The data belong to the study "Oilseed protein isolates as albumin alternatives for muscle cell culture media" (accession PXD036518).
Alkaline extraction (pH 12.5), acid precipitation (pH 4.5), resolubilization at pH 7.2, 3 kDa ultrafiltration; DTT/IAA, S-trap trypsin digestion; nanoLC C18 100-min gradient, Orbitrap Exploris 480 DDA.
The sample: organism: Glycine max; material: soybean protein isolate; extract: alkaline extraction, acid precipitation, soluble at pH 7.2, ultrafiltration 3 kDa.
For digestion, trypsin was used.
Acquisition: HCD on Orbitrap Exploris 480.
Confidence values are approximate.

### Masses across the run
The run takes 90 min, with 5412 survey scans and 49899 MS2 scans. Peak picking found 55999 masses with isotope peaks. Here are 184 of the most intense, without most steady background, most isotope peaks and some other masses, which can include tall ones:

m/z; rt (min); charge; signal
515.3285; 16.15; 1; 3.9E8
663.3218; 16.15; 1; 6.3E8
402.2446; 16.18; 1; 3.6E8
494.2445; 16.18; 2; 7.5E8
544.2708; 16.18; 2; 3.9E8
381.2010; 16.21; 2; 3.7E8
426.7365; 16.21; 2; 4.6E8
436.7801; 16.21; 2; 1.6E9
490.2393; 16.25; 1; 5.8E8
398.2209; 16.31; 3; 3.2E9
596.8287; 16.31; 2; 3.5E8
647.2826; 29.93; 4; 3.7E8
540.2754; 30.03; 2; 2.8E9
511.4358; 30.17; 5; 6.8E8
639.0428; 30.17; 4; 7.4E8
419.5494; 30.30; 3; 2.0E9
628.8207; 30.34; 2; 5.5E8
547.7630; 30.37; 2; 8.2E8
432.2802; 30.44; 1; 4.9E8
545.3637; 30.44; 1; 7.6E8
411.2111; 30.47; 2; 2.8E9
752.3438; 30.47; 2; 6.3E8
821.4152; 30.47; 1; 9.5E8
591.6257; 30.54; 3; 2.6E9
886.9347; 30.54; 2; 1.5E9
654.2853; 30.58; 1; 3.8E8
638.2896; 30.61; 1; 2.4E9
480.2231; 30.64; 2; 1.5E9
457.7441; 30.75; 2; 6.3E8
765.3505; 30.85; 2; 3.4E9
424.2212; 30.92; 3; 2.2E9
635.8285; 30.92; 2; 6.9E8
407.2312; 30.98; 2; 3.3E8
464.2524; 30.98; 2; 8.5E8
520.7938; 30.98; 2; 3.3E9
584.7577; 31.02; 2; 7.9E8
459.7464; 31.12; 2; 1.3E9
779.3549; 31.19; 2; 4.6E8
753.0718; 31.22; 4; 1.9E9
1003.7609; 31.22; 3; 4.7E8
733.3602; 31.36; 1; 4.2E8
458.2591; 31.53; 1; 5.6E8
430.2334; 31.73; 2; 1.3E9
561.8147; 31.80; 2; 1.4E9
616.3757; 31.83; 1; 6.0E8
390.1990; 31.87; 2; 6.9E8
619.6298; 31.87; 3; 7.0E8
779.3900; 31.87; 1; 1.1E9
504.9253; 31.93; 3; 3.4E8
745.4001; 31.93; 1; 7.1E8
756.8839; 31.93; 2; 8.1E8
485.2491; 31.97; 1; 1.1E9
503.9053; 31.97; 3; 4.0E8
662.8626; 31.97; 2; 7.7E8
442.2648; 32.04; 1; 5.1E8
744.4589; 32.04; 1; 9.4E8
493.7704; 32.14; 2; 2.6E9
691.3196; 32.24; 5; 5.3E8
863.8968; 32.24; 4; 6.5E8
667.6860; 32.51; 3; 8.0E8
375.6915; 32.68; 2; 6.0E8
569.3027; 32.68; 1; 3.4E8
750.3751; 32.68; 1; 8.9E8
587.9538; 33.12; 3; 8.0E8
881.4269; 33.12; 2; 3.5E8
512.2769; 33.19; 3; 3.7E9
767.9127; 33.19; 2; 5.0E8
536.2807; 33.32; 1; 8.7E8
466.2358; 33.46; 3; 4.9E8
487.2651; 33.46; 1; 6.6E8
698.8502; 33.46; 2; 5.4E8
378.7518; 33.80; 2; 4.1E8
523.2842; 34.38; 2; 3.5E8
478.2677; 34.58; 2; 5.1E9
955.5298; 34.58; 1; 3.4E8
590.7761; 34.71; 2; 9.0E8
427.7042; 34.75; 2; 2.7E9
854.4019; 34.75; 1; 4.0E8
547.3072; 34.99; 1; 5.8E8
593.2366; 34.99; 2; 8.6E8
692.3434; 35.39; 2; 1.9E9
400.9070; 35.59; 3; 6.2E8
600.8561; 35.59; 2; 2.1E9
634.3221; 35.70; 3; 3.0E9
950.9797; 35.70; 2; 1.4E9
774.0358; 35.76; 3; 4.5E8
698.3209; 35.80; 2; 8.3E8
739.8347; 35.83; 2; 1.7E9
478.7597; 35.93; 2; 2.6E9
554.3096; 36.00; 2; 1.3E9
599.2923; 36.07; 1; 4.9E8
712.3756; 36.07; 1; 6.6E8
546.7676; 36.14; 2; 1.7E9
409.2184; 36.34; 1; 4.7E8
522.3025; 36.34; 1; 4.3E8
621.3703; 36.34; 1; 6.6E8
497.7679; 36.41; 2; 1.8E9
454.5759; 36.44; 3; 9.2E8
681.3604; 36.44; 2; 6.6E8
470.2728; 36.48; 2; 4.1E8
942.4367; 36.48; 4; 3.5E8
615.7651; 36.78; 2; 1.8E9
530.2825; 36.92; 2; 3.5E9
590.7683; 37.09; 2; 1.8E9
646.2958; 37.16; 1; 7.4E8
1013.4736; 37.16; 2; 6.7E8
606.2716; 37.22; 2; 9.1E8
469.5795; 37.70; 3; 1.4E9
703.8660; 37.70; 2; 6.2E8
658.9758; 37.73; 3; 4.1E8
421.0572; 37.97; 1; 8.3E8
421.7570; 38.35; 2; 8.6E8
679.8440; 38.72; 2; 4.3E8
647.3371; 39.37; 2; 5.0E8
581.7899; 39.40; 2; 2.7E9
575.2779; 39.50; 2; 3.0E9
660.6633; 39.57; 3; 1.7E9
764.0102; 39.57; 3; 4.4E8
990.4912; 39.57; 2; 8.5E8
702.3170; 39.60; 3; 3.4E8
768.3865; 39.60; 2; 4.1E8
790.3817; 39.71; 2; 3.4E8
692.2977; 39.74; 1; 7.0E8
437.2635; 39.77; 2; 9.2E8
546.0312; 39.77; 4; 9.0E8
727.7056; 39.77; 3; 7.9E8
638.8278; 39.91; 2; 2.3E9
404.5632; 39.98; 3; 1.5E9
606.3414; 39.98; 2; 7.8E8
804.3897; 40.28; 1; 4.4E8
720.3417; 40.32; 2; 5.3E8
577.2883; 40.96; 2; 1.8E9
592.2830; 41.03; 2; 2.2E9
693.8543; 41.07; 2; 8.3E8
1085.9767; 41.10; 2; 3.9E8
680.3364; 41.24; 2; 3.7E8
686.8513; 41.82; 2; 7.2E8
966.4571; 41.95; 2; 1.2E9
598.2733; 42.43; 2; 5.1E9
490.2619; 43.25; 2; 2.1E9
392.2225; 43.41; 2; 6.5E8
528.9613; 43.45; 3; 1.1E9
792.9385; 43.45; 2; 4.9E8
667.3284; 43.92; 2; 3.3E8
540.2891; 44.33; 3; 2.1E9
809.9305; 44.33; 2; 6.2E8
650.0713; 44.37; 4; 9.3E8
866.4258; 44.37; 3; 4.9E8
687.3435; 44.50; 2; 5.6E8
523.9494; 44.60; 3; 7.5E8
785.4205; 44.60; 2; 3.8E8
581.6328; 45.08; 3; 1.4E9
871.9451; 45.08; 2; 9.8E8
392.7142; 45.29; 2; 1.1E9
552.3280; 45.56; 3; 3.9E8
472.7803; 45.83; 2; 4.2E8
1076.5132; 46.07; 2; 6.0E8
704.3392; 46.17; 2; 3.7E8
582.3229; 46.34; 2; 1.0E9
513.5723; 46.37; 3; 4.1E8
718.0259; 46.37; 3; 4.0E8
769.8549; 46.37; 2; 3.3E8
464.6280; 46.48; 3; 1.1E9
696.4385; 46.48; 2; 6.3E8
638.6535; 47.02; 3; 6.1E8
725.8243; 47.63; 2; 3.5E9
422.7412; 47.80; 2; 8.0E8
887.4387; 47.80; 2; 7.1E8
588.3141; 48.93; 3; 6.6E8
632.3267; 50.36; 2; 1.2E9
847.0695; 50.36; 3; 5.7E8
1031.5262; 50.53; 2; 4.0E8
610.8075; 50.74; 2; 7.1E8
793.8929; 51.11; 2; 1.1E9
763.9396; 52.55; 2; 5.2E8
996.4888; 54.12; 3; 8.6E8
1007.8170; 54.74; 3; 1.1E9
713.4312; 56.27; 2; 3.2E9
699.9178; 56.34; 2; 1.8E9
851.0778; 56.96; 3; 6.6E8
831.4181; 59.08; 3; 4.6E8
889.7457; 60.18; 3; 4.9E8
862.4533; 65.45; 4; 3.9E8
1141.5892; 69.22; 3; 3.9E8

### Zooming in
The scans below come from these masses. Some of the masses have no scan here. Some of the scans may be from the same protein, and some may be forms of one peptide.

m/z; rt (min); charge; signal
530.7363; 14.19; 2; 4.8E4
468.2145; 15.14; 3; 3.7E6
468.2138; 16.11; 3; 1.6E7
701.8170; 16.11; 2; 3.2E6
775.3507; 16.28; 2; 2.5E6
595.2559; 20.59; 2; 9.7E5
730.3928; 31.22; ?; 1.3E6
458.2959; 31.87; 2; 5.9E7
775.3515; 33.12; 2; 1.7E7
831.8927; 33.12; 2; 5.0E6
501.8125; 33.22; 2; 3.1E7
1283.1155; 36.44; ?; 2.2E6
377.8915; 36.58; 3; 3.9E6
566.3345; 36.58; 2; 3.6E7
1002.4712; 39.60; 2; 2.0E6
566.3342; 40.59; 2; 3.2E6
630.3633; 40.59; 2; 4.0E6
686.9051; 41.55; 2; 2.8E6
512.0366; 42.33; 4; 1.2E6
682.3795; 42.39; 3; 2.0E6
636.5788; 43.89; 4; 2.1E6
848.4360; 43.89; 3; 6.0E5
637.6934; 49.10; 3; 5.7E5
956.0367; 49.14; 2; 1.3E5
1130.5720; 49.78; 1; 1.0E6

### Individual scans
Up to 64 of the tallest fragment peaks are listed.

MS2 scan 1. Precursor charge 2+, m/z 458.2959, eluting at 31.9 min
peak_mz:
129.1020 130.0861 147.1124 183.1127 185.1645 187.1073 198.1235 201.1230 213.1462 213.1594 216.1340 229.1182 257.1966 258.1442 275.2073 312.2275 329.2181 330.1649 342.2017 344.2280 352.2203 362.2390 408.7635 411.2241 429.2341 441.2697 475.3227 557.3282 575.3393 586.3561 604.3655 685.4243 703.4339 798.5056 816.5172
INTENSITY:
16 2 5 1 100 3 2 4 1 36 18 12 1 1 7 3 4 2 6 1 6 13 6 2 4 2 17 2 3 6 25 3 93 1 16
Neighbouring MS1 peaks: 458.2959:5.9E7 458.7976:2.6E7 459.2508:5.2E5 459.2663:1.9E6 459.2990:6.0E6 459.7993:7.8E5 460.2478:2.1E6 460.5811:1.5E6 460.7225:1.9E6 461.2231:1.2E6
Marked peaks:
y1-H2O: 129.1020
y1-NH3: 130.0861
y1: 147.1124
IS-H2O internal: 183.1127
a2: 185.1645
SK-H2O internal: 198.1235
IS internal: 201.1230
b2: 213.1594
SK internal: 216.1340
VE internal: 229.1182
y2-H2O: 257.1966
y2: 275.2073
b3: 312.2275
ISK internal: 329.2181
EIS internal: 330.1649
IVE internal: 342.2017
y3-H2O: 344.2280
y6++: 352.2203
y3: 362.2390
y7++: 408.7635
VEIS internal: 429.2341
b4: 441.2697
y4: 475.3227
y5-H2O: 586.3561
y5: 604.3655
y6-H2O: 685.4243
y6: 703.4339
y7-H2O: 798.5056
y7: 816.5172
Proposed sequence: VIVEISKK
Conf.: 99%
Not ruled out: none close

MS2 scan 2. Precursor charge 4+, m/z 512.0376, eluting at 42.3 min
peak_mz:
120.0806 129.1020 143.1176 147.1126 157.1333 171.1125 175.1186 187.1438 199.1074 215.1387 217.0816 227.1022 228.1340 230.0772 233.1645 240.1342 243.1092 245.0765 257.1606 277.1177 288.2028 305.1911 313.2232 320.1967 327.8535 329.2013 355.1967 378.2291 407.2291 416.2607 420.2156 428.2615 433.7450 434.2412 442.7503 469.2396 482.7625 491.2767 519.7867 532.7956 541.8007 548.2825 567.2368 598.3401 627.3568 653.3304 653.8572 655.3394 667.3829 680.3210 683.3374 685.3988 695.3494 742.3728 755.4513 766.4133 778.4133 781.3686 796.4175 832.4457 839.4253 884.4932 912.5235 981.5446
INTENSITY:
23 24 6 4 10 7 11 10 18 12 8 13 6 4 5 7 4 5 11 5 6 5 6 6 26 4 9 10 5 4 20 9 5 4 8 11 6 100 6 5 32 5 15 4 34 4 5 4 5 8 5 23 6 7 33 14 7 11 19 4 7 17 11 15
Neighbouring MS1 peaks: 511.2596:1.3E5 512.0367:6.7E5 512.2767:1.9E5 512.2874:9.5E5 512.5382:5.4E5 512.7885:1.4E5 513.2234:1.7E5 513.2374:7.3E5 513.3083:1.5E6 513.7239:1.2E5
Marked peaks:
F immonium: 120.0806
a2: 143.1176
b2: 171.1125
y1: 175.1186
IT-CO internal: 187.1438
TP internal: 199.1074
IT internal: 215.1387
PE internal: 227.1022
y4++: 257.1606
FE internal: 277.1177
y2: 288.2028
y8+++: 327.8535
PEK internal: 355.1967
y6++: 378.2291
y3: 416.2607
y7-H2O++: 433.7450
y7-NH3++: 434.2412
y7++: 442.7503
PEKN internal: 469.2396
y8-NH3++: 482.7625
y8++: 491.2767
b8++: 532.7956
y9++: 541.8007
y10++: 598.3401
y5: 627.3568
y11-H2O++: 653.8572
y6: 755.4513
b6-H2O: 832.4457
y7: 884.4932
y8: 981.5446
Proposed sequence: LGK[Hex]LFEITPEKNPQLR
Conf.: 85%
Not ruled out: none of these 15%

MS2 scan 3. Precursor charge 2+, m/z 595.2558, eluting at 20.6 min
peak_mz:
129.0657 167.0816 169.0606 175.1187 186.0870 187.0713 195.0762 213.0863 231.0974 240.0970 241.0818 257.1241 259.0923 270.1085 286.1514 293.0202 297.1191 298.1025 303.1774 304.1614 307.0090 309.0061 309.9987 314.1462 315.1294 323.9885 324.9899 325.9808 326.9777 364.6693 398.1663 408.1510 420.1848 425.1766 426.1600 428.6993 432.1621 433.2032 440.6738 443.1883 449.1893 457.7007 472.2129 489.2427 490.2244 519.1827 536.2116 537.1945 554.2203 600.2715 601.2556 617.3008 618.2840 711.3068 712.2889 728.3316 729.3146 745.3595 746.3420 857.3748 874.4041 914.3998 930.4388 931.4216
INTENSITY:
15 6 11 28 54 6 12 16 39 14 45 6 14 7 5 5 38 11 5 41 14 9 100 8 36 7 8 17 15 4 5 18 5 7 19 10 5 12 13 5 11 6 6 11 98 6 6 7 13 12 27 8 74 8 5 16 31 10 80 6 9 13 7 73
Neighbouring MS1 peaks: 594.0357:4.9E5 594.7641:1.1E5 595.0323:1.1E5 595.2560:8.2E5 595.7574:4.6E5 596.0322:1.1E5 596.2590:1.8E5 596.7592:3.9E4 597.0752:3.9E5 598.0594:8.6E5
Marked peaks:
EG-H2O internal: 169.0606
y1: 175.1187
GQ internal: 186.0870
EG internal: 187.0713
a2: 231.0974
b2-H2O: 241.0818
QQ internal: 257.1241
b2: 259.0923
y2-H2O: 286.1514
EGQ-H2O internal: 297.1191
b3-H2O: 298.1025
y2: 304.1614
GQQ internal: 314.1462
EGQ internal: 315.1294
y6-H2O++: 364.6693
b4-H2O: 426.1600
y7-H2O++: 428.6993
y3: 433.2032
EGQQ internal: 443.1883
y8-NH3++: 457.7007
y4-H2O: 472.2129
y4: 490.2244
b5-H2O: 554.2203
y5-H2O: 600.2715
y5-NH3: 601.2556
y5: 618.2840
y6-H2O: 728.3316
y6-NH3: 729.3146
y6: 746.3420
y7-NH3: 857.3748
y7: 874.4041
y8-NH3: 914.3998
y8: 931.4216
Proposed sequence: EEGQQQGEER
Conf.: 99%
Not ruled out: none close

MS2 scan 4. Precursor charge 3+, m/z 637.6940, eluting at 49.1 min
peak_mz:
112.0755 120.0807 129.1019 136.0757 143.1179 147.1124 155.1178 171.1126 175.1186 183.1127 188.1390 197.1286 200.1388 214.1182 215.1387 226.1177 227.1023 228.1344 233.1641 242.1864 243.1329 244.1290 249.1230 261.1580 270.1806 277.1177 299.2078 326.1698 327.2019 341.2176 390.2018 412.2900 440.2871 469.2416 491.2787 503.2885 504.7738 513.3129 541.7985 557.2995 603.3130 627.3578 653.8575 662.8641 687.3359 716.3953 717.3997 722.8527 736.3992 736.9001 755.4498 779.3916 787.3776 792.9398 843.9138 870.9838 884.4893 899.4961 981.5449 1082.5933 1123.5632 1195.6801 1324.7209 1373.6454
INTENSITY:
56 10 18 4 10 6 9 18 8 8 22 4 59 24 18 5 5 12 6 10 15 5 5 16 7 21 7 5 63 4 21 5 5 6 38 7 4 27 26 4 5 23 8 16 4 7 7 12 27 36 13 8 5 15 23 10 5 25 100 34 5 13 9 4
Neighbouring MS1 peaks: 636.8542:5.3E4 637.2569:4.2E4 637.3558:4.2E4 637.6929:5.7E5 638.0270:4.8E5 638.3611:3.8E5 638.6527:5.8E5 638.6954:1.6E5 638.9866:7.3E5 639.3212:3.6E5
Relative to scan 2, this peptide measures about 134.06 Da lighter. Shared peaks include scan 2's b2, y1, y5, y6, y7, y8, y8++ and y9++.
Marked peaks:
F immonium: 120.0807
a2: 143.1179
b2: 171.1126
y1: 175.1186
IT-H2O internal: 197.1286
GK[Formyl] internal: 214.1182
IT internal: 215.1387
PQ internal: 226.1177
PE internal: 227.1023
LF-CO internal: 233.1641
K[Formyl]L-CO internal: 242.1864
EI internal: 243.1329
FE-CO internal: 249.1230
LF internal: 261.1580
K[Formyl]L internal: 270.1806
FE internal: 277.1177
a3: 299.2078
b3: 327.2019
LFE internal: 390.2018
a4: 412.2900
b4: 440.2871
PEKN internal: 469.2416
y8++: 491.2787
LFEI internal: 503.2885
y4: 513.3129
y9++: 541.7985
y5: 627.3578
y11-H2O++: 653.8575
y11++: 662.8641
b6: 716.3953
y12++: 736.3992
y12++ iso1: 736.9001
y6: 755.4498
y13++: 792.9398
y14++: 870.9838
y7: 884.4893
y15++: 899.4961
y8: 981.5449
y9: 1082.5933
y10: 1195.6801
y11: 1324.7209
Proposed sequence: LGK[Formyl]LFEITPEKNPQLR
Conf.: 90%
Not ruled out: none close

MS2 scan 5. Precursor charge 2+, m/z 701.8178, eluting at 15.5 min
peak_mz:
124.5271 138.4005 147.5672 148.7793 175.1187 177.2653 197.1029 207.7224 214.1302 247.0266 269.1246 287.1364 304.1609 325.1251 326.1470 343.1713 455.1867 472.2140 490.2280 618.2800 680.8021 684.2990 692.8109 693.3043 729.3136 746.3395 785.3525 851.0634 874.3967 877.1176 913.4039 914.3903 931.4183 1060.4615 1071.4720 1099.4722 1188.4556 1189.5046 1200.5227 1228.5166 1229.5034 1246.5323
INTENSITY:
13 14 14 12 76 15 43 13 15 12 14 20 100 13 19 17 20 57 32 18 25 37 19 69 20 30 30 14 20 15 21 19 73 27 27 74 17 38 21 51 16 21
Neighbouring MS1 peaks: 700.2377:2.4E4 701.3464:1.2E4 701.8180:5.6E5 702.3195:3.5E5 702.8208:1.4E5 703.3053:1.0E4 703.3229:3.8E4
Compared with scan 3, the neutral mass is about 213.12 Da heavier. The peaks in common include scan 3's y1, y2, y4, y5, y6, y7 and y8. Shifted by that mass: scan 3's b2 to 472.2140 (b4 here).
Marked peaks:
y1: 175.1187
b2-NH3: 197.1029
b2: 214.1302
y2-NH3: 287.1364
y2: 304.1609
b3-NH3: 326.1470
b3: 343.1713
b4-NH3: 455.1867
b4: 472.2140
y4: 490.2280
y5: 618.2800
precursor-H2O++: 692.8109
precursor-NH3++: 693.3043
y6-NH3: 729.3136
y6: 746.3395
b7: 785.3525
y7: 874.3967
b8: 913.4039
y8-NH3: 914.3903
y8: 931.4183
y9: 1060.4615
a10: 1071.4720
b10: 1099.4722
y10: 1189.5046
a11: 1200.5227
b11: 1228.5166
Proposed sequence: GREEGQQQGEER
Conf.: 99%
Not ruled out: none close

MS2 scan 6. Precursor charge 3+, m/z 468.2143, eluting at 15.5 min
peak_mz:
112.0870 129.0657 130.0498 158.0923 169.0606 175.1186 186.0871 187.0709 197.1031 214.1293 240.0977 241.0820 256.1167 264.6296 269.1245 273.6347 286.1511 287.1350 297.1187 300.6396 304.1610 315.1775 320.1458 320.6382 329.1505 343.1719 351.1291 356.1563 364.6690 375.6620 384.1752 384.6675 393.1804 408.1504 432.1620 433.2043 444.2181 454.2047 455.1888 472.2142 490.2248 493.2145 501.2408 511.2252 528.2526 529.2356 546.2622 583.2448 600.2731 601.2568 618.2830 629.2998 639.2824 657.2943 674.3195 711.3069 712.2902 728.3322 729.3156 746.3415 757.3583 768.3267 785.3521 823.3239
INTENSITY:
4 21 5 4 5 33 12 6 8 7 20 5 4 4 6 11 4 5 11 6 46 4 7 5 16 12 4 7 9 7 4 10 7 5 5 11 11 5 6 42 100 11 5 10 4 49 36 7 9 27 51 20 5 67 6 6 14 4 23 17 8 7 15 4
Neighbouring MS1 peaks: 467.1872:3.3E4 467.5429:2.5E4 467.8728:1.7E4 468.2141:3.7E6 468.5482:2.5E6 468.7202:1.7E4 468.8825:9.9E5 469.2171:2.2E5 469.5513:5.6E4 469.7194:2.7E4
The same neutral mass as scan 5, in a different charge state and at about the same time. Shared peaks include scan 5's b3, b4, b7, y1, y2, y4, y5 and y6.
Marked peaks:
R-NH3 immonium: 112.0870
y1-NH3: 158.0923
EG-H2O internal: 169.0606
y1: 175.1186
GQ internal: 186.0871
EG internal: 187.0709
b2-NH3: 197.1031
b2: 214.1293
b5-H2O++: 256.1167
y2-H2O: 286.1511
y2-NH3: 287.1350
y5-H2O++: 300.6396
y2: 304.1610
a3: 315.1775
b6-H2O++: 320.1458
b6-NH3++: 320.6382
b6++: 329.1505
b3: 343.1719
y6-H2O++: 364.6690
b7-H2O++: 384.1752
b7-NH3++: 384.6675
b7++: 393.1804
y3: 433.2043
a4: 444.2181
b4-H2O: 454.2047
b4-NH3: 455.1888
b4: 472.2142
y4: 490.2248
a5: 501.2408
b5-H2O: 511.2252
b5: 529.2356
y5-H2O: 600.2731
y5-NH3: 601.2568
y5: 618.2830
a6: 629.2998
b6-H2O: 639.2824
b6: 657.2943
y6-H2O: 728.3322
y6-NH3: 729.3156
y6: 746.3415
a7: 757.3583
b7-NH3: 768.3267
b7: 785.3521
Proposed sequence: GREEGQQQGEER
Conf.: 99%
Not ruled out: none close

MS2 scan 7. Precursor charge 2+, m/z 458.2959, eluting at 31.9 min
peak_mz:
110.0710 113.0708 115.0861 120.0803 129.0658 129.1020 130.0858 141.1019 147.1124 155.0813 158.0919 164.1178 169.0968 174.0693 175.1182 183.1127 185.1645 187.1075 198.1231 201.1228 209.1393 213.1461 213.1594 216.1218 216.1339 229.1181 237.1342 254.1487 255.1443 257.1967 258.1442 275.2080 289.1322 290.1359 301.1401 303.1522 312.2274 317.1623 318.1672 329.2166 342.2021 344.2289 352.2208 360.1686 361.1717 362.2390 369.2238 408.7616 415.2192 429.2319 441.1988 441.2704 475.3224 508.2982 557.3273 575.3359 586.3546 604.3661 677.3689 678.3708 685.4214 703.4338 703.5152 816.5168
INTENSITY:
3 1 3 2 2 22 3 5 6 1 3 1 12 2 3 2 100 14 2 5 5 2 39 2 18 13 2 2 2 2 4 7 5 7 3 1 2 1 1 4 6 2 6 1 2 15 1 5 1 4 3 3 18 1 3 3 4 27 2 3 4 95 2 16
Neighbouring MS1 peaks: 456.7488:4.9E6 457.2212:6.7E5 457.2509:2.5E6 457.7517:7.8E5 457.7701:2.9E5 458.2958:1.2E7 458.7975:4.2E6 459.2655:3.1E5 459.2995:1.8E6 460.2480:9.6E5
Same precursor as scan 1 and at about the same time. Shared peaks include that scan's y2, y3, y4, y5, y6, y6++, y7 and y7++.
Marked peaks:
y1-H2O: 129.1020
y1-NH3: 130.0858
y1: 147.1124
IS-H2O internal: 183.1127
a2: 185.1645
SK-H2O internal: 198.1231
IS internal: 201.1228
b2: 213.1594
SK internal: 216.1339
VE internal: 229.1181
y2-H2O: 257.1967
y2: 275.2080
b3: 312.2274
ISK internal: 329.2166
IVE internal: 342.2021
y3-H2O: 344.2289
y6++: 352.2208
y3: 362.2390
y7++: 408.7616
VEIS internal: 429.2319
b4: 441.2704
y4: 475.3224
y5-H2O: 586.3546
y5: 604.3661
y6-H2O: 685.4214
y6: 703.4338
y7: 816.5168
Proposed sequence: VIVEISKK
Conf.: 99%
Not ruled out: none close

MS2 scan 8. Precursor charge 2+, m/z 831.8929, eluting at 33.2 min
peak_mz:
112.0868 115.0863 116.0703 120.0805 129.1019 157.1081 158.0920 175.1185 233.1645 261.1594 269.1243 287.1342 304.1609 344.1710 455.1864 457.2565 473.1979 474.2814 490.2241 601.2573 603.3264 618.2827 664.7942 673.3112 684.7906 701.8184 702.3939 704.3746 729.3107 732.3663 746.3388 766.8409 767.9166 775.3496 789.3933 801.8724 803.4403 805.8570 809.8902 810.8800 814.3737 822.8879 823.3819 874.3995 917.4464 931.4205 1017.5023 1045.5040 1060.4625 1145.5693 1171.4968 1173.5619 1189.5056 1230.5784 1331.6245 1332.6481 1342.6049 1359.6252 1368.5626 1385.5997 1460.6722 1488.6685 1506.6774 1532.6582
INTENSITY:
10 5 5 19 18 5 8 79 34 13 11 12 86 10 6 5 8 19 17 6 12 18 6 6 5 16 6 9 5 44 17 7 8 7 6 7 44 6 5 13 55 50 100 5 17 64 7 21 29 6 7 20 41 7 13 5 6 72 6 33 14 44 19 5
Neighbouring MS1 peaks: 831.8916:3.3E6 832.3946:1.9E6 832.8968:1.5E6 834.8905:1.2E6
Against scan 6, this peptide measures about 260.15 Da heavier. The peaks in common include that scan's y1, y2, y4, y5 and y6. Moved by the same mass: that scan's b2 to 474.2814 (b4 here), b3 to 603.3264 (b5 here), b4 to 732.3663 (b6 here), b5 to 789.3933 (b7 here), b6 to 917.4464 (b8 here).
Marked peaks:
R-NH3 immonium: 112.0868
F immonium: 120.0805
y1-H2O: 157.1081
y1-NH3: 158.0920
y1: 175.1185
a2: 233.1645
b2: 261.1594
y2-NH3: 287.1342
y2: 304.1609
b4-NH3: 457.2565
y4-NH3: 473.1979
b4: 474.2814
y4: 490.2241
y5-NH3: 601.2573
b5: 603.3264
y5: 618.2827
y11-NH3++: 664.7942
y11++: 673.3112
y12++: 701.8184
a6: 704.3746
y6-NH3: 729.3107
b6: 732.3663
y6: 746.3388
y13-NH3++: 766.8409
y13++: 775.3496
b7: 789.3933
precursor-H2O++: 822.8879
precursor-NH3++: 823.3819
y7: 874.3995
b8: 917.4464
y8: 931.4205
a9: 1017.5023
b9: 1045.5040
y9: 1060.4625
a10: 1145.5693
y10-H2O: 1171.4968
b10: 1173.5619
y10: 1189.5056
b11: 1230.5784
a12: 1331.6245
b12-NH3: 1342.6049
b12: 1359.6252
y12-NH3: 1385.5997
a13: 1460.6722
b13: 1488.6685
y13-NH3: 1532.6582
Proposed sequence: LFGREEGQQQGEER
Conf.: 99%
Not ruled out: none close

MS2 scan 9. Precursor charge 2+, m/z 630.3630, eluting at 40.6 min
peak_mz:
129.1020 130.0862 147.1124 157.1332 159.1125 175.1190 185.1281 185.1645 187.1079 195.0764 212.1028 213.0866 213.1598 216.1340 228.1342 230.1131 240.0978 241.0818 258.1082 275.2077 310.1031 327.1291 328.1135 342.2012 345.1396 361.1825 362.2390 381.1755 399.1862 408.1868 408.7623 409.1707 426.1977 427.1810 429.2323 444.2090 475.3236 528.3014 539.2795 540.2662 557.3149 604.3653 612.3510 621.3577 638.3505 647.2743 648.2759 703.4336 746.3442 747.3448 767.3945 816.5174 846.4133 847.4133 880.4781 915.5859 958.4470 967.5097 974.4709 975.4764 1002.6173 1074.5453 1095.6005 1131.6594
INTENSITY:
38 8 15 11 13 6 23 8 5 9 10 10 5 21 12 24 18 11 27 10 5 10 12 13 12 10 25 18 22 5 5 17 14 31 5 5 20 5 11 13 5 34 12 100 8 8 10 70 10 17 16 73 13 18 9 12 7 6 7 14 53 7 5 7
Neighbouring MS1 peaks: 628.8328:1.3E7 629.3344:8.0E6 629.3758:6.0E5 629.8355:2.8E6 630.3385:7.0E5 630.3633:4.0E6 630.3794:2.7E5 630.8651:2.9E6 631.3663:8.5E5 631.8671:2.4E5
Compared with scan 1, this peptide measures about 344.13 Da heavier. Recurring here: scan 1's y1, y2, y3, y4, y5, y6, y7 and y7++.
Marked peaks:
y1-H2O: 129.1020
y1-NH3: 130.0862
y1: 147.1124
SV-CO internal: 159.1125
VI-CO internal: 185.1645
SV internal: 187.1079
VI internal: 213.1598
SK internal: 216.1340
a2: 230.1131
b2-H2O: 240.0978
b2-NH3: 241.0818
b2: 258.1082
y2: 275.2077
b3-H2O: 327.1291
b3-NH3: 328.1135
IVE internal: 342.2012
b3: 345.1396
y3: 362.2390
y7++: 408.7623
b4-H2O: 426.1977
b4-NH3: 427.1810
ESVI internal: 429.2323
b4: 444.2090
y4: 475.3236
b5-H2O: 539.2795
b5-NH3: 540.2662
b10++: 557.3149
y5: 604.3653
precursor-H2O++: 621.3577
b6-H2O: 638.3505
y6: 703.4336
b7-H2O: 767.3945
y7: 816.5174
b8-H2O: 880.4781
y8: 915.5859
b9-H2O: 967.5097
y9: 1002.6173
b10-H2O: 1095.6005
y10: 1131.6594
Proposed sequence: QESVIVEISKK
Conf.: 99%
Not ruled out: none close

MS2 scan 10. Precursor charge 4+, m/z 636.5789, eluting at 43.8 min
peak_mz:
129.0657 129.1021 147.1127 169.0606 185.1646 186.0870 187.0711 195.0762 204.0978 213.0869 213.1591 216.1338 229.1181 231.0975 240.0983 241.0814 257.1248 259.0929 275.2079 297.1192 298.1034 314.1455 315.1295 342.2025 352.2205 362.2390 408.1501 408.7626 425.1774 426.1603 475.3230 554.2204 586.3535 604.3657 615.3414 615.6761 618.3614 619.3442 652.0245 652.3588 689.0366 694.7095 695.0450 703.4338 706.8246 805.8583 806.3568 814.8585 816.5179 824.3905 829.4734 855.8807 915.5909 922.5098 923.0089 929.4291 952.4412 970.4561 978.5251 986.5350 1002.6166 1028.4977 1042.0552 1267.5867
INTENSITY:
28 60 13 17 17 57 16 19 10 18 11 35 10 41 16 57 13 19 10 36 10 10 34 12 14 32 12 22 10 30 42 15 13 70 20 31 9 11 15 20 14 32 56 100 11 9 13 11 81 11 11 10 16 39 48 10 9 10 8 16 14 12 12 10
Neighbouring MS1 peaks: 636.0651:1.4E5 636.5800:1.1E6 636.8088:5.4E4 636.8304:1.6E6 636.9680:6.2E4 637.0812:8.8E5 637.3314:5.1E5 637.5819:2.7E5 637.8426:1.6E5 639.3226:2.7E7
Against scan 9, the neutral mass is about 1283.58 Da heavier. The peaks in common include that scan's y3, y4, y5, y6, y7, y7++, y8 and y9.
Marked peaks:
y1-H2O: 129.1021
y1: 147.1127
EG-H2O internal: 169.0606
VI-CO internal: 185.1646
GQ internal: 186.0870
EG internal: 187.0711
VI internal: 213.1591
SK internal: 216.1338
VE internal: 229.1181
a2: 231.0975
b2-H2O: 241.0814
QQ internal: 257.1248
b2: 259.0929
y2: 275.2079
EGQ-H2O internal: 297.1192
b3-H2O: 298.1034
GQQ internal: 314.1455
EGQ internal: 315.1295
IVE internal: 342.2025
y6++: 352.2205
y3: 362.2390
y7++: 408.7626
b4-H2O: 426.1603
y4: 475.3230
b5-H2O: 554.2204
y5-H2O: 586.3535
y5: 604.3657
y16+++: 615.3414
y16+++ iso1: 615.6761
y6: 703.4338
b12++: 706.8246
b14-H2O++: 805.8583
b14-H2O++ iso1: 806.3568
b14++: 814.8585
y7: 816.5179
y14++: 829.4734
b15-NH3++: 855.8807
y8: 915.5909
y16++: 922.5098
y16++ iso1: 923.0089
y17++: 986.5350
y9: 1002.6166
y18-NH3++: 1042.0552
Proposed sequence: EEGQQQGEERLQESVIVEISKK
Conf.: 99%
Not ruled out: none close

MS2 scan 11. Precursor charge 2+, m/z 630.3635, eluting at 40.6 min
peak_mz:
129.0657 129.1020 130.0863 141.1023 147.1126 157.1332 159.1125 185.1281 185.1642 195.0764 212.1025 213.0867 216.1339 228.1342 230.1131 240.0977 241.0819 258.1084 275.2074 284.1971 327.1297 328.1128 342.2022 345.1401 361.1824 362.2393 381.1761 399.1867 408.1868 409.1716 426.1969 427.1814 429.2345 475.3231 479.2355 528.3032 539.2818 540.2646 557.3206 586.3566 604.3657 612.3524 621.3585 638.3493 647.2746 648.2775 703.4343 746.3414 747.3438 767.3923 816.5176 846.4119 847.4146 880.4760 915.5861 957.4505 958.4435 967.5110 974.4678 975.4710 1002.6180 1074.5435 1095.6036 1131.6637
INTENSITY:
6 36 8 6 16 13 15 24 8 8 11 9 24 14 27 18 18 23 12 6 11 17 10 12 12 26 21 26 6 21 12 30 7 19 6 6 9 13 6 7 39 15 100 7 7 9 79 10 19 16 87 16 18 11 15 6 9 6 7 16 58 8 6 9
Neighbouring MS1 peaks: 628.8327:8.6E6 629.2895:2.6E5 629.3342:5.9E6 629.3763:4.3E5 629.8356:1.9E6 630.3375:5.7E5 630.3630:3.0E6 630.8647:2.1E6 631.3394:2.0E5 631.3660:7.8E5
Same precursor as scan 9 and at about the same time. Recurring here: scan 9's y3, y4, y5, y6, y7, y8, y9 and y10.
Marked peaks:
y1-H2O: 129.1020
y1-NH3: 130.0863
y1: 147.1126
SK internal: 216.1339
a2: 230.1131
b2-H2O: 240.0977
b2-NH3: 241.0819
b2: 258.1084
y2: 275.2074
b3-H2O: 327.1297
b3-NH3: 328.1128
IVE internal: 342.2022
b3: 345.1401
y3: 362.2393
b4-H2O: 426.1969
b4-NH3: 427.1814
ESVI internal: 429.2345
y4: 475.3231
b5-H2O: 539.2818
b5-NH3: 540.2646
y5-H2O: 586.3566
y5: 604.3657
precursor-H2O++: 621.3585
b6-H2O: 638.3493
y6: 703.4343
b7-H2O: 767.3923
y7: 816.5176
b8-H2O: 880.4760
y8: 915.5861
b9-H2O: 967.5110
y9: 1002.6180
b10-H2O: 1095.6036
y10: 1131.6637
Proposed sequence: QESVIVEISKK
Conf.: 99%
Not ruled out: none close

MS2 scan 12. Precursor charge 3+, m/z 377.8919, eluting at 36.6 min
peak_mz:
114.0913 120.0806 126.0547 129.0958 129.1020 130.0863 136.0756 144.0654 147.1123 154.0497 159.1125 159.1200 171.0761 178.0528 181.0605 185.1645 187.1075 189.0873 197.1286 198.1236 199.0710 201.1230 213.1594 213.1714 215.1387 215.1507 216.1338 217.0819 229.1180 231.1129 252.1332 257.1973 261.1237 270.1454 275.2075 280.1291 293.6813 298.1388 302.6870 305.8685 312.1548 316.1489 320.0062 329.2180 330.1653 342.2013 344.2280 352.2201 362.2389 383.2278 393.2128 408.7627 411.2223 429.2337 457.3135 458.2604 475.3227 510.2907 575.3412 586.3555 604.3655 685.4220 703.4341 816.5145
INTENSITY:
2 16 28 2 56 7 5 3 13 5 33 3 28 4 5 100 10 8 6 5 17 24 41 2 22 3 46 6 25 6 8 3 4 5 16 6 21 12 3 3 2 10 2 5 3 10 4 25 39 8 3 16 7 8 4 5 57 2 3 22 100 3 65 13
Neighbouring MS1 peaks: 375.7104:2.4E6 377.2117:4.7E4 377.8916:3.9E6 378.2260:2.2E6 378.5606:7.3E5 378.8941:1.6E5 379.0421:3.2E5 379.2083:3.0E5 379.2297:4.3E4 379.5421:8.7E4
Relative to scan 9, this peptide measures about 128.06 Da lighter. Shared peaks include that scan's y1, y2, y3, y4, y5, y6, y7 and y7++. Shifted by that mass: scan 9's b3 to 217.0819 (b2 here), b4 to 316.1489 (b3 here).
Marked peaks:
y1-H2O: 129.1020
y1-NH3: 130.0863
y1: 147.1123
SV-CO internal: 159.1125
VI-CO internal: 185.1645
SV internal: 187.1075
a2: 189.0873
SK-H2O internal: 198.1236
b2-H2O: 199.0710
IS internal: 201.1230
VI internal: 213.1594
SK internal: 216.1338
b2: 217.0819
VE internal: 229.1180
y2-H2O: 257.1973
y2: 275.2075
y5-H2O++: 293.6813
b3-H2O: 298.1388
y5++: 302.6870
y8+++: 305.8685
EIS-H2O internal: 312.1548
b3: 316.1489
ISK internal: 329.2180
EIS internal: 330.1653
IVE internal: 342.2013
y3-H2O: 344.2280
y6++: 352.2201
y3: 362.2389
y7++: 408.7627
b4-H2O: 411.2223
b4: 429.2337
y4-H2O: 457.3135
EISK internal: 458.2604
y4: 475.3227
b5-H2O: 510.2907
y5-H2O: 586.3555
y5: 604.3655
y6-H2O: 685.4220
y6: 703.4341
y7: 816.5145
Proposed sequence: ESVIVEISKK
Conf.: 99%
Not ruled out: none close

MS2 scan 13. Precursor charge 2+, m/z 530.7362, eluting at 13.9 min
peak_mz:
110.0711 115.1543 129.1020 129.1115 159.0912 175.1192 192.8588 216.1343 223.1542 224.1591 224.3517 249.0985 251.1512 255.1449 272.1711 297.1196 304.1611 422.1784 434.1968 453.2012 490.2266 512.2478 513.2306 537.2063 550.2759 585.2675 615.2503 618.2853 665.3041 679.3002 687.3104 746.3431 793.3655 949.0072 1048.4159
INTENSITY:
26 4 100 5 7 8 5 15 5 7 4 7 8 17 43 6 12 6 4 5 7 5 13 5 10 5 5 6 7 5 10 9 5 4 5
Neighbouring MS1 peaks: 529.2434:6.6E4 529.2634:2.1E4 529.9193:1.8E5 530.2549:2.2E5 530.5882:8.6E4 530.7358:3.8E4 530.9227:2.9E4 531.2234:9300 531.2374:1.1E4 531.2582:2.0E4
Compared with scan 3, this peptide measures about 129.04 Da lighter. Recurring here: scan 3's y1, y2, y4, y5 and y6.
Marked peaks:
y1: 175.1192
b3-H2O: 297.1196
y2: 304.1611
y4: 490.2266
y5: 618.2853
y6: 746.3431
Proposed sequence: EGQQQGEER
Conf.: 90%
Not ruled out: none close

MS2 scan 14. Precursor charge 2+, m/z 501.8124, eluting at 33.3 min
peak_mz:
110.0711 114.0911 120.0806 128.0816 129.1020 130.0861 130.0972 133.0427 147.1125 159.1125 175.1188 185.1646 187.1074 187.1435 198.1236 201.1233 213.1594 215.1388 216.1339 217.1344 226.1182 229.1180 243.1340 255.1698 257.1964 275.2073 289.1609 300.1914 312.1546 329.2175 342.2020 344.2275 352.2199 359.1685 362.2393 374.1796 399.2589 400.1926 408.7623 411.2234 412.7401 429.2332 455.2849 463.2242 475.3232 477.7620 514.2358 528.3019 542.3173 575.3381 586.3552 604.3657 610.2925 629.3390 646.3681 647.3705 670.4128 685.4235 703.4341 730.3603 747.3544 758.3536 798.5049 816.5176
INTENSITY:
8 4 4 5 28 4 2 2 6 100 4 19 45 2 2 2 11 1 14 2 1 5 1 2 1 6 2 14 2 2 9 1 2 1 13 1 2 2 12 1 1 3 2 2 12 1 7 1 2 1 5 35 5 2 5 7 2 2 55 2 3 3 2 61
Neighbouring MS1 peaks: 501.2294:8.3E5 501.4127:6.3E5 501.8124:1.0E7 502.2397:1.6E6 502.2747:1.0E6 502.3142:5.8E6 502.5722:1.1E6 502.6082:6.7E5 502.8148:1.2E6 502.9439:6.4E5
Against scan 1, this peptide measures about 87.03 Da heavier. The peaks in common include that scan's y2, y3, y4, y5, y6, y6++, y7 and y7++. Shifted by that mass: that scan's b2 to 300.1914 (b3 here), b3 to 399.2589 (b4 here), b4 to 528.3019 (b5 here).
Marked peaks:
y1-H2O: 129.1020
y1-NH3: 130.0861
y1: 147.1125
a2: 159.1125
VI-CO internal: 185.1646
b2: 187.1074
SK-H2O internal: 198.1236
IS internal: 201.1233
VI internal: 213.1594
EI-CO internal: 215.1388
SK internal: 216.1339
VE internal: 229.1180
EI internal: 243.1340
y2-H2O: 257.1964
y2: 275.2073
b3: 300.1914
ISK internal: 329.2175
IVE internal: 342.2020
y3-H2O: 344.2275
y6++: 352.2199
y3: 362.2393
b4: 399.2589
y7++: 408.7623
VEIS internal: 429.2332
IVEI internal: 455.2849
y4: 475.3232
b5: 528.3019
y5-H2O: 586.3552
y5: 604.3657
y6-H2O: 685.4235
y6: 703.4341
y7-H2O: 798.5049
y7: 816.5176
Proposed sequence: SVIVEISKK
Conf.: 99%
Not ruled out: none close

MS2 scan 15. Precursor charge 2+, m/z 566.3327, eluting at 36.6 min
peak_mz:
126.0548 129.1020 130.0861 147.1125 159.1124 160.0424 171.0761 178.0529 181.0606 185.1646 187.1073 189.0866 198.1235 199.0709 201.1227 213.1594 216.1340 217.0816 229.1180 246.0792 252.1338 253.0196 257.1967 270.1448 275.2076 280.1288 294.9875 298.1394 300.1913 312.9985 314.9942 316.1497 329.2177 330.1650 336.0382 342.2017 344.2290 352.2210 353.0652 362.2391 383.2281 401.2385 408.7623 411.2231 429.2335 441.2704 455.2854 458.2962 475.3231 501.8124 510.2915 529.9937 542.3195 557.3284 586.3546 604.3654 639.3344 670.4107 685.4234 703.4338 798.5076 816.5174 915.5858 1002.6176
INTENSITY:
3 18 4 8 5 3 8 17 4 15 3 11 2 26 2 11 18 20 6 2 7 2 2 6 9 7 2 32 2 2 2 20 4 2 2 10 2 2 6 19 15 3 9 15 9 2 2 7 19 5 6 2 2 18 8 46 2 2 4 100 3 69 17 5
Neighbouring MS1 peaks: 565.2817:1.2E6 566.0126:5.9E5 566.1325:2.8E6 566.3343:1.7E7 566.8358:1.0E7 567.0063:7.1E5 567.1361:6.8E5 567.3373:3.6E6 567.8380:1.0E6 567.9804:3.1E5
The same neutral mass as scan 12, at another charge and at about the same time. Recurring here: scan 12's y2, y3, y4, y5, y6, y6++, y7 and y7++.
Marked peaks:
y1-H2O: 129.1020
y1-NH3: 130.0861
y1: 147.1125
SV-CO internal: 159.1124
VI-CO internal: 185.1646
SV internal: 187.1073
a2: 189.0866
SK-H2O internal: 198.1235
b2-H2O: 199.0709
IS internal: 201.1227
VI internal: 213.1594
SK internal: 216.1340
b2: 217.0816
VE internal: 229.1180
y2-H2O: 257.1967
y2: 275.2076
b3-H2O: 298.1394
SVI internal: 300.1913
b3: 316.1497
ISK internal: 329.2177
EIS internal: 330.1650
IVE internal: 342.2017
y3-H2O: 344.2290
y6++: 352.2210
y3: 362.2391
a4: 401.2385
y7++: 408.7623
b4-H2O: 411.2231
b4: 429.2335
VIVE internal: 441.2704
IVEI internal: 455.2854
y8++: 458.2962
y4: 475.3231
y9++: 501.8124
b5-H2O: 510.2915
precursor-H2O++: 557.3284
y5-H2O: 586.3546
y5: 604.3654
b6-H2O: 639.3344
y6-H2O: 685.4234
y6: 703.4338
y7-H2O: 798.5076
y7: 816.5174
y8: 915.5858
y9: 1002.6176
Proposed sequence: ESVIVEISKK
Conf.: 99%
Not ruled out: none close

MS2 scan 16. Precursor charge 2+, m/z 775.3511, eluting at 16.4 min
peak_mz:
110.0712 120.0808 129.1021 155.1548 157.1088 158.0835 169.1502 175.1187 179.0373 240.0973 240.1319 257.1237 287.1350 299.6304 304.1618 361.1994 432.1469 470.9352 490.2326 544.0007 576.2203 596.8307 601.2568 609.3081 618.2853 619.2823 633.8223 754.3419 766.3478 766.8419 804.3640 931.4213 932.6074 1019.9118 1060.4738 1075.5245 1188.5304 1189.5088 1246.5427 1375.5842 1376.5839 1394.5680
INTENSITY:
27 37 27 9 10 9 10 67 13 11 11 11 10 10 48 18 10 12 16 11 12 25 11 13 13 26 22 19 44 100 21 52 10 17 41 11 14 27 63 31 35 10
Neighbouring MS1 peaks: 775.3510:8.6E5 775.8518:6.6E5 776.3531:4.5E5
Compared with scan 8, this peptide measures about 113.08 Da lighter. Shared peaks include that scan's y1, y2, y5, y8 and y10. Shifted by that mass: scan 8's b4 to 361.1994 (b3 here), b5 to 490.2326 (b4 here), b6 to 619.2823 (b5 here), b8 to 804.3640 (b7 here), b10 to 1060.4738 (b9 here).
Marked peaks:
F immonium: 120.0808
y1-H2O: 157.1088
y1: 175.1187
QQ internal: 257.1237
y2-NH3: 287.1350
y2: 304.1618
b3: 361.1994
b4: 490.2326
y5-NH3: 601.2568
y5: 618.2853
b5: 619.2823
precursor-H2O++: 766.3478
precursor-NH3++: 766.8419
b7: 804.3640
y8: 931.4213
b9: 1060.4738
y10: 1189.5088
b11: 1246.5427
b12: 1375.5842
b12 iso1: 1376.5839
Proposed sequence: FGREEGQQQGEER
Conf.: 99%
Not ruled out: none close

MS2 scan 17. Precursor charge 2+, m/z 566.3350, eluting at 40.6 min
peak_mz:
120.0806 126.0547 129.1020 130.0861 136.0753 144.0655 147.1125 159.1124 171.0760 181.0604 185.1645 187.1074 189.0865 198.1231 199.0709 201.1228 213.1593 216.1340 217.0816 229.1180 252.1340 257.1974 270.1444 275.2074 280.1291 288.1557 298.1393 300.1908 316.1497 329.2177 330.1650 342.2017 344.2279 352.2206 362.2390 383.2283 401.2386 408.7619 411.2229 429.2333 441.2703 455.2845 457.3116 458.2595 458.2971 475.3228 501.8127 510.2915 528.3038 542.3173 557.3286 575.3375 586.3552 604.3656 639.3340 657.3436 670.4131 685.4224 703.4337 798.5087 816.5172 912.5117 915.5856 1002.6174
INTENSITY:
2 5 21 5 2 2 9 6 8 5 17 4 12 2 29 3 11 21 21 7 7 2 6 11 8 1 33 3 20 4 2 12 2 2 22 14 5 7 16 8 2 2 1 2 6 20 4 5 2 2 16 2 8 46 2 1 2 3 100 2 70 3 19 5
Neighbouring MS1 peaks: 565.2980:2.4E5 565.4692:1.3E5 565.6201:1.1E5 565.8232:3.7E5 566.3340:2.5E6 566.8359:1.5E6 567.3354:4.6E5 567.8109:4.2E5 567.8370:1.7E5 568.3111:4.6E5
The same neutral mass as scan 12, at another charge, but 4 min later. Shared peaks include that scan's y2, y3, y4, y5, y6, y6++, y7 and y7++.
Marked peaks:
y1-H2O: 129.1020
y1-NH3: 130.0861
y1: 147.1125
SV-CO internal: 159.1124
VI-CO internal: 185.1645
SV internal: 187.1074
a2: 189.0865
SK-H2O internal: 198.1231
b2-H2O: 199.0709
IS internal: 201.1228
VI internal: 213.1593
SK internal: 216.1340
b2: 217.0816
VE internal: 229.1180
y2-H2O: 257.1974
y2: 275.2074
a3: 288.1557
b3-H2O: 298.1393
SVI internal: 300.1908
b3: 316.1497
ISK internal: 329.2177
EIS internal: 330.1650
IVE internal: 342.2017
y3-H2O: 344.2279
y6++: 352.2206
y3: 362.2390
a4: 401.2386
y7++: 408.7619
b4-H2O: 411.2229
b4: 429.2333
VIVE internal: 441.2703
IVEI internal: 455.2845
y4-H2O: 457.3116
EISK internal: 458.2595
y8++: 458.2971
y4: 475.3228
y9++: 501.8127
b5-H2O: 510.2915
b5: 528.3038
precursor-H2O++: 557.3286
y5-H2O: 586.3552
y5: 604.3656
b6-H2O: 639.3340
b6: 657.3436
y6-H2O: 685.4224
y6: 703.4337
y7-H2O: 798.5087
y7: 816.5172
y8: 915.5856
y9: 1002.6174
Proposed sequence: ESVIVEISKK
Conf.: 99%
Not ruled out: none close

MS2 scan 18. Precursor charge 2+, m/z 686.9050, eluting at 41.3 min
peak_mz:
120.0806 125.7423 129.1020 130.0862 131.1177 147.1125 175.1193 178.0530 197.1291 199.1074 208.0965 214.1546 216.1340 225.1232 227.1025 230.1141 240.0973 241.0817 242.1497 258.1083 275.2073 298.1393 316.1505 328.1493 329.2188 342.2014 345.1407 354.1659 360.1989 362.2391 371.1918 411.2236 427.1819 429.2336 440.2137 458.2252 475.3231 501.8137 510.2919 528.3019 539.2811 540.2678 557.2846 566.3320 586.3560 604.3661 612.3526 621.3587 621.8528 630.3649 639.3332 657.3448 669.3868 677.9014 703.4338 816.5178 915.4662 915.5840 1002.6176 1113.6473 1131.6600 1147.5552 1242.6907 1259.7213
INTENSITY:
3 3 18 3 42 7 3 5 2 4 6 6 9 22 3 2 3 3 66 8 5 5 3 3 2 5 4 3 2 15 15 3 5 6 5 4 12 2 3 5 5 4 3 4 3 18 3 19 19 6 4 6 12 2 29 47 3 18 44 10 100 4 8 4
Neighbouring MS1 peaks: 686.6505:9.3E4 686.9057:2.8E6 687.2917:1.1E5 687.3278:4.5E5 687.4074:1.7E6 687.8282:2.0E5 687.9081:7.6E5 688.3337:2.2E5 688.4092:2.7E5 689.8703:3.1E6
Against scan 11, the neutral mass is about 113.08 Da heavier. Shared peaks include that scan's y3, y4, y5, y6, y7, y8, y9 and y10. Moved by the same mass: that scan's b2 to 371.1918 (b3 here), b3 to 458.2252 (b4 here).
Marked peaks:
y1-H2O: 129.1020
y1-NH3: 130.0862
y1: 147.1125
a2: 214.1546
SK internal: 216.1340
b2-NH3: 225.1232
QE-CO internal: 230.1141
QE-H2O internal: 240.0973
b2: 242.1497
QE internal: 258.1083
y2: 275.2073
ESV-H2O internal: 298.1393
ESV internal: 316.1505
ISK internal: 329.2188
IVE internal: 342.2014
QES internal: 345.1407
b3-NH3: 354.1659
y3: 362.2391
b3: 371.1918
ESVI internal: 429.2336
b4-H2O: 440.2137
b4: 458.2252
y4: 475.3231
y9++: 501.8137
b5-H2O: 539.2811
b5-NH3: 540.2678
y10++: 566.3320
y5-H2O: 586.3560
y5: 604.3661
y11-H2O++: 621.3587
y11-NH3++: 621.8528
y11++: 630.3649
precursor-H2O++: 677.9014
y6: 703.4338
y7: 816.5178
y8: 915.5840
y9: 1002.6176
y10-H2O: 1113.6473
y10: 1131.6600
y11-NH3: 1242.6907
y11: 1259.7213
Proposed sequence: LQESVIVEISKK
Conf.: 99%
Not ruled out: none close

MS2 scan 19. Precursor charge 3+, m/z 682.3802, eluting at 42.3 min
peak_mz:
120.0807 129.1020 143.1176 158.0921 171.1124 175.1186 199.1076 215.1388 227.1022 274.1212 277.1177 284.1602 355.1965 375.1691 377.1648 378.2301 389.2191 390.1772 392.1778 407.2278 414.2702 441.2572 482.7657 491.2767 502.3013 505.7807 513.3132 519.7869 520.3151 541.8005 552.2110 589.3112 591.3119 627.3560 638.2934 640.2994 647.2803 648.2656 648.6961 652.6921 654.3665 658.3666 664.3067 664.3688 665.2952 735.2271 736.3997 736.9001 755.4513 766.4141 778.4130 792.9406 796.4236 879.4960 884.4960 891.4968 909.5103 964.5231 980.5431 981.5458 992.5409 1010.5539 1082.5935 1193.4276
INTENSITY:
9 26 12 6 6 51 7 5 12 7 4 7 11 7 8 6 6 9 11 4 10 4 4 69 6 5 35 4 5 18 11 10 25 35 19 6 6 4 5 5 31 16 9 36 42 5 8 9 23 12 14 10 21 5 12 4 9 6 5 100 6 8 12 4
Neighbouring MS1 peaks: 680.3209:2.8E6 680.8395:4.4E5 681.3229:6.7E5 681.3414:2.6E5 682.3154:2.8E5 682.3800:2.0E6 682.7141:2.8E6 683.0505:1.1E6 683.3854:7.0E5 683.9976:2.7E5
The same neutral mass as scan 2, at another charge and at about the same time. Recurring here: that scan's y1, y5, y6, y6++, y7, y8, y8++ and y9++.
Marked peaks:
F immonium: 120.0807
a2: 143.1176
y1-NH3: 158.0921
b2: 171.1124
y1: 175.1186
TP internal: 199.1076
IT internal: 215.1388
PE internal: 227.1022
FE internal: 277.1177
PEK internal: 355.1965
y6++: 378.2301
y8-NH3++: 482.7657
y8++: 491.2767
y4: 513.3132
y9++: 541.8005
y5: 627.3560
y12++: 736.3997
y12++ iso1: 736.9001
y6: 755.4513
y13++: 792.9406
y7: 884.4960
y8-NH3: 964.5231
y8: 981.5458
y9: 1082.5935
Proposed sequence: LGK[Hex]LFEITPEKNPQLR
Conf.: 90%
Not ruled out: none close

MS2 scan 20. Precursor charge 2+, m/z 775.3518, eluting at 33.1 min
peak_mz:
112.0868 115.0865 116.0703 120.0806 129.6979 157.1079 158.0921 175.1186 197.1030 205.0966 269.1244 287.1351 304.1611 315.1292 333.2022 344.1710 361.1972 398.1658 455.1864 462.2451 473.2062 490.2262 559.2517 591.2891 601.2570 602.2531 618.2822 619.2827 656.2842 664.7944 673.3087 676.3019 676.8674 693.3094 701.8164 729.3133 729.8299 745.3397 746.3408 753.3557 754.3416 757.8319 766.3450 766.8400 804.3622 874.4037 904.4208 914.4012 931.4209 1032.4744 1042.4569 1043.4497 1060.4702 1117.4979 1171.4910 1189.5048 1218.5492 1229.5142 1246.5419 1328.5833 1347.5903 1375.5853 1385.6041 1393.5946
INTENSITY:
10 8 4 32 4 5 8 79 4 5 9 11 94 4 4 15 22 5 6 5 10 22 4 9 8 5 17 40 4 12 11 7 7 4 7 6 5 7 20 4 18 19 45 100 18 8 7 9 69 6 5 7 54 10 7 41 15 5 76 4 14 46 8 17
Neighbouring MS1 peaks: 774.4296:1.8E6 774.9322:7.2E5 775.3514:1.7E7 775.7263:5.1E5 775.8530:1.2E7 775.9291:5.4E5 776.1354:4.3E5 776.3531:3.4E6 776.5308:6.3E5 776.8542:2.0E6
Same precursor as scan 16, but 17 min later. The peaks in common include that scan's b9, b11, b12, y1, y2, y5, y8 and y10.
Marked peaks:
R-NH3 immonium: 112.0868
F immonium: 120.0806
y1-H2O: 157.1079
y1-NH3: 158.0921
y1: 175.1186
b2: 205.0966
y2-NH3: 287.1351
y2: 304.1611
EGQ internal: 315.1292
a3: 333.2022
b3-NH3: 344.1710
b3: 361.1972
y4: 490.2262
b10++: 559.2517
a5: 591.2891
y5-NH3: 601.2570
b5-NH3: 602.2531
y5: 618.2822
b5: 619.2827
y11-NH3++: 664.7944
y11++: 673.3087
b6: 676.3019
y12-NH3++: 693.3094
y12++: 701.8164
y6-NH3: 729.3133
y6: 746.3408
precursor-H2O++: 766.3450
precursor-NH3++: 766.8400
b7: 804.3622
y7: 874.4037
b8-H2O: 914.4012
y8: 931.4209
b9-NH3: 1043.4497
b9: 1060.4702
b10: 1117.4979
y10-H2O: 1171.4910
y10: 1189.5048
a11: 1218.5492
b11-NH3: 1229.5142
b11: 1246.5419
y11-NH3: 1328.5833
a12: 1347.5903
b12: 1375.5853
y12-NH3: 1385.6041
Proposed sequence: FGREEGQQQGEER
Conf.: 99%
Not ruled out: none close

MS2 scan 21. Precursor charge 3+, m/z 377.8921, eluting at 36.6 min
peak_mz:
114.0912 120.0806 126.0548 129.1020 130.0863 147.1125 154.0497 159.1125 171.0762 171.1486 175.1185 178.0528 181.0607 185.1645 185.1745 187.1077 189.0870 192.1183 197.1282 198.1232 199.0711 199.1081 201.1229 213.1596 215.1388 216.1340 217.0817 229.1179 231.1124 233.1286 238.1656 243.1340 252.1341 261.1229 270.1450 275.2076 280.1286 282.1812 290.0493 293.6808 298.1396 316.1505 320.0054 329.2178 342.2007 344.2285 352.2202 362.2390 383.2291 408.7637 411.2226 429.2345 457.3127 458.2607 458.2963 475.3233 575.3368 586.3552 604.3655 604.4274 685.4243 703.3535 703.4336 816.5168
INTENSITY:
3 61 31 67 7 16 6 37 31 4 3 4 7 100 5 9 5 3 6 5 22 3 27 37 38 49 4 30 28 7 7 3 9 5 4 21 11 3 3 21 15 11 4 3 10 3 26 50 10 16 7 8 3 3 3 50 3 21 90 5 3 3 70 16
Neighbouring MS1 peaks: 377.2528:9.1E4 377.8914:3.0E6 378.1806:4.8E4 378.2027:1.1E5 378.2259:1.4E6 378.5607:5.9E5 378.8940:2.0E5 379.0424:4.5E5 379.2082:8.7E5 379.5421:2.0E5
The same precursor as scan 12 and at about the same time. The peaks in common include that scan's y2, y3, y4, y5, y6, y6++, y7 and y7++.
Marked peaks:
y1-H2O: 129.1020
y1-NH3: 130.0863
y1: 147.1125
SV-CO internal: 159.1125
VI-CO internal: 185.1645
SV internal: 187.1077
a2: 189.0870
SK-H2O internal: 198.1232
b2-H2O: 199.0711
IS internal: 201.1229
VI internal: 213.1596
EI-CO internal: 215.1388
SK internal: 216.1340
b2: 217.0817
VE internal: 229.1179
y4++: 238.1656
EI internal: 243.1340
y2: 275.2076
y5-H2O++: 293.6808
b3-H2O: 298.1396
b3: 316.1505
ISK internal: 329.2178
IVE internal: 342.2007
y3-H2O: 344.2285
y6++: 352.2202
y3: 362.2390
y7++: 408.7637
b4-H2O: 411.2226
b4: 429.2345
y4-H2O: 457.3127
EISK internal: 458.2607
y8++: 458.2963
y4: 475.3233
y5-H2O: 586.3552
y5: 604.3655
y6-H2O: 685.4243
y6: 703.4336
y7: 816.5168
Proposed sequence: ESVIVEISKK
Conf.: 99%
Not ruled out: none close

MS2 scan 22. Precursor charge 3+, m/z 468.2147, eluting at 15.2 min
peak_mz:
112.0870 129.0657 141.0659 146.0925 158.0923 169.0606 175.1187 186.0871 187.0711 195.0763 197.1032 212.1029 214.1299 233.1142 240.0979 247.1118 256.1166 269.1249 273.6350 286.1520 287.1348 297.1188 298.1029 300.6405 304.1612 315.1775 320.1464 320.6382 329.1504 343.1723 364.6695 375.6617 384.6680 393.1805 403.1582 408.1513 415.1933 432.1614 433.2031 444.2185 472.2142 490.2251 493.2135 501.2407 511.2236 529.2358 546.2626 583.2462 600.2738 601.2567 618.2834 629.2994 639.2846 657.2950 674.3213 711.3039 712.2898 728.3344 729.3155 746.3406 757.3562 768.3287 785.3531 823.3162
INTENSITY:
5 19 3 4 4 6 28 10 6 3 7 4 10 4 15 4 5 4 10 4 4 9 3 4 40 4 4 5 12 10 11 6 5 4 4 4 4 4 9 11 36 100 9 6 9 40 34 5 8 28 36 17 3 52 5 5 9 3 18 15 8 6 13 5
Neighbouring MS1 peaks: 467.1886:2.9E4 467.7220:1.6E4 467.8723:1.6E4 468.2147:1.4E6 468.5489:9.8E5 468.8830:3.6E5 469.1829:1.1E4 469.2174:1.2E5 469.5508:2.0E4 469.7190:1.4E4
Same precursor as scan 6 and at about the same time. The peaks in common include that scan's b7, b7++, y1, y2, y3, y4, y5 and y6.
Marked peaks:
R-NH3 immonium: 112.0870
y1-NH3: 158.0923
EG-H2O internal: 169.0606
y1: 175.1187
GQ internal: 186.0871
EG internal: 187.0711
b2-NH3: 197.1032
b2: 214.1299
b5-H2O++: 256.1166
y2-H2O: 286.1520
y2-NH3: 287.1348
y5-H2O++: 300.6405
y2: 304.1612
a3: 315.1775
b6-H2O++: 320.1464
b6-NH3++: 320.6382
b6++: 329.1504
b3: 343.1723
y6-H2O++: 364.6695
b7-NH3++: 384.6680
b7++: 393.1805
y3-H2O: 415.1933
y3: 433.2031
a4: 444.2185
b4: 472.2142
y4: 490.2251
a5: 501.2407
b5-H2O: 511.2236
b5: 529.2358
y5-H2O: 600.2738
y5-NH3: 601.2567
y5: 618.2834
a6: 629.2994
b6-H2O: 639.2846
b6: 657.2950
y6-H2O: 728.3344
y6-NH3: 729.3155
y6: 746.3406
a7: 757.3562
b7-NH3: 768.3287
b7: 785.3531
Proposed sequence: GREEGQQQGEER
Conf.: 99%
Not ruled out: none close

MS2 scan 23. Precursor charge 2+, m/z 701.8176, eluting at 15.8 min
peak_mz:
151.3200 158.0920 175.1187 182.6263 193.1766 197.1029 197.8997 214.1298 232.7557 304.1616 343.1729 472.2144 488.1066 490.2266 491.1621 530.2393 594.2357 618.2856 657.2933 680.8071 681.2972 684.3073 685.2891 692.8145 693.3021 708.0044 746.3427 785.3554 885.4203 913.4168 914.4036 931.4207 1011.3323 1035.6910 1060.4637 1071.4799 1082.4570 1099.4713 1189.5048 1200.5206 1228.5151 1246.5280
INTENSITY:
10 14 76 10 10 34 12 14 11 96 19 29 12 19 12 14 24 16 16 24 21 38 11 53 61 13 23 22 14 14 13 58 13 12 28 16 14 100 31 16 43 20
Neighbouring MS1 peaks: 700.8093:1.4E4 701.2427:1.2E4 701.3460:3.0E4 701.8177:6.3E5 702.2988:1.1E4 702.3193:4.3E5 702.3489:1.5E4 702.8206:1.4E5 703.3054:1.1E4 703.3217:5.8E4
Same precursor as scan 5 and at about the same time. Recurring here: that scan's y1, y2, y4, y5, y6, y8, y9 and y10.
Marked peaks:
y1-NH3: 158.0920
y1: 175.1187
b2-NH3: 197.1029
b2: 214.1298
y2: 304.1616
b3: 343.1729
b4: 472.2144
y4: 490.2266
y5: 618.2856
b6: 657.2933
precursor-H2O++: 692.8145
precursor-NH3++: 693.3021
y6: 746.3427
b7: 785.3554
a8: 885.4203
b8: 913.4168
y8-NH3: 914.4036
y8: 931.4207
y9: 1060.4637
a10: 1071.4799
b10-NH3: 1082.4570
b10: 1099.4713
y10: 1189.5048
a11: 1200.5206
b11: 1228.5151
Proposed sequence: GREEGQQQGEER
Conf.: 99%
Not ruled out: none close

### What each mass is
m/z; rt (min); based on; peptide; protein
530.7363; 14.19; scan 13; EGQQQGEER; CG-1
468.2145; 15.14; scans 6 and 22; GREEGQQQGEER; CG-1
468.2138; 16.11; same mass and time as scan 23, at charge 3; GREEGQQQGEER; CG-1
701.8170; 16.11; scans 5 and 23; GREEGQQQGEER; CG-1
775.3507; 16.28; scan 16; FGREEGQQQGEER; CG-1
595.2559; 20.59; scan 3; EEGQQQGEER; CG-1
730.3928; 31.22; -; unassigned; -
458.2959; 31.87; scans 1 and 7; VIVEISKK; CG-1
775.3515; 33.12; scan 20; FGREEGQQQGEER; CG-1
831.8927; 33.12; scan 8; LFGREEGQQQGEER; CG-1
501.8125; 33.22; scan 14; SVIVEISKK; CG-1
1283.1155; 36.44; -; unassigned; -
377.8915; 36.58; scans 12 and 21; ESVIVEISKK; CG-1
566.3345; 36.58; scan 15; ESVIVEISKK; CG-1
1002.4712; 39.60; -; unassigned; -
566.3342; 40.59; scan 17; ESVIVEISKK; CG-1
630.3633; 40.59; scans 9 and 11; QESVIVEISKK; CG-1
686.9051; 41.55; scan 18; LQESVIVEISKK; CG-1
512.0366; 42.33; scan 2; LGK[Hex]LFEITPEKNPQLR; CG-1
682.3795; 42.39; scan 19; LGK[Hex]LFEITPEKNPQLR; CG-1
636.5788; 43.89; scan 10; EEGQQQGEERLQESVIVEISKK; CG-1
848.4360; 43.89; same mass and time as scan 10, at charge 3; EEGQQQGEERLQESVIVEISKK; CG-1
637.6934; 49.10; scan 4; LGK[Formyl]LFEITPEKNPQLR; CG-1
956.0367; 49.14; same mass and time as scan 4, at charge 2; LGK[Formyl]LFEITPEKNPQLR; CG-1
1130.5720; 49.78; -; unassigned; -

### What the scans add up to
- Scans 1, 2, 3, 4, 5, 6, 7, 8, 9, 10, 11, 12, 13, 14, 15, 16, 17, 18, 19, 20, 21, 22 and 23: 12 peptides of Beta-conglycinin alpha' subunit (CG-1, P11827). These scans cover residues 373-398 and 435-450 of its 621 residues.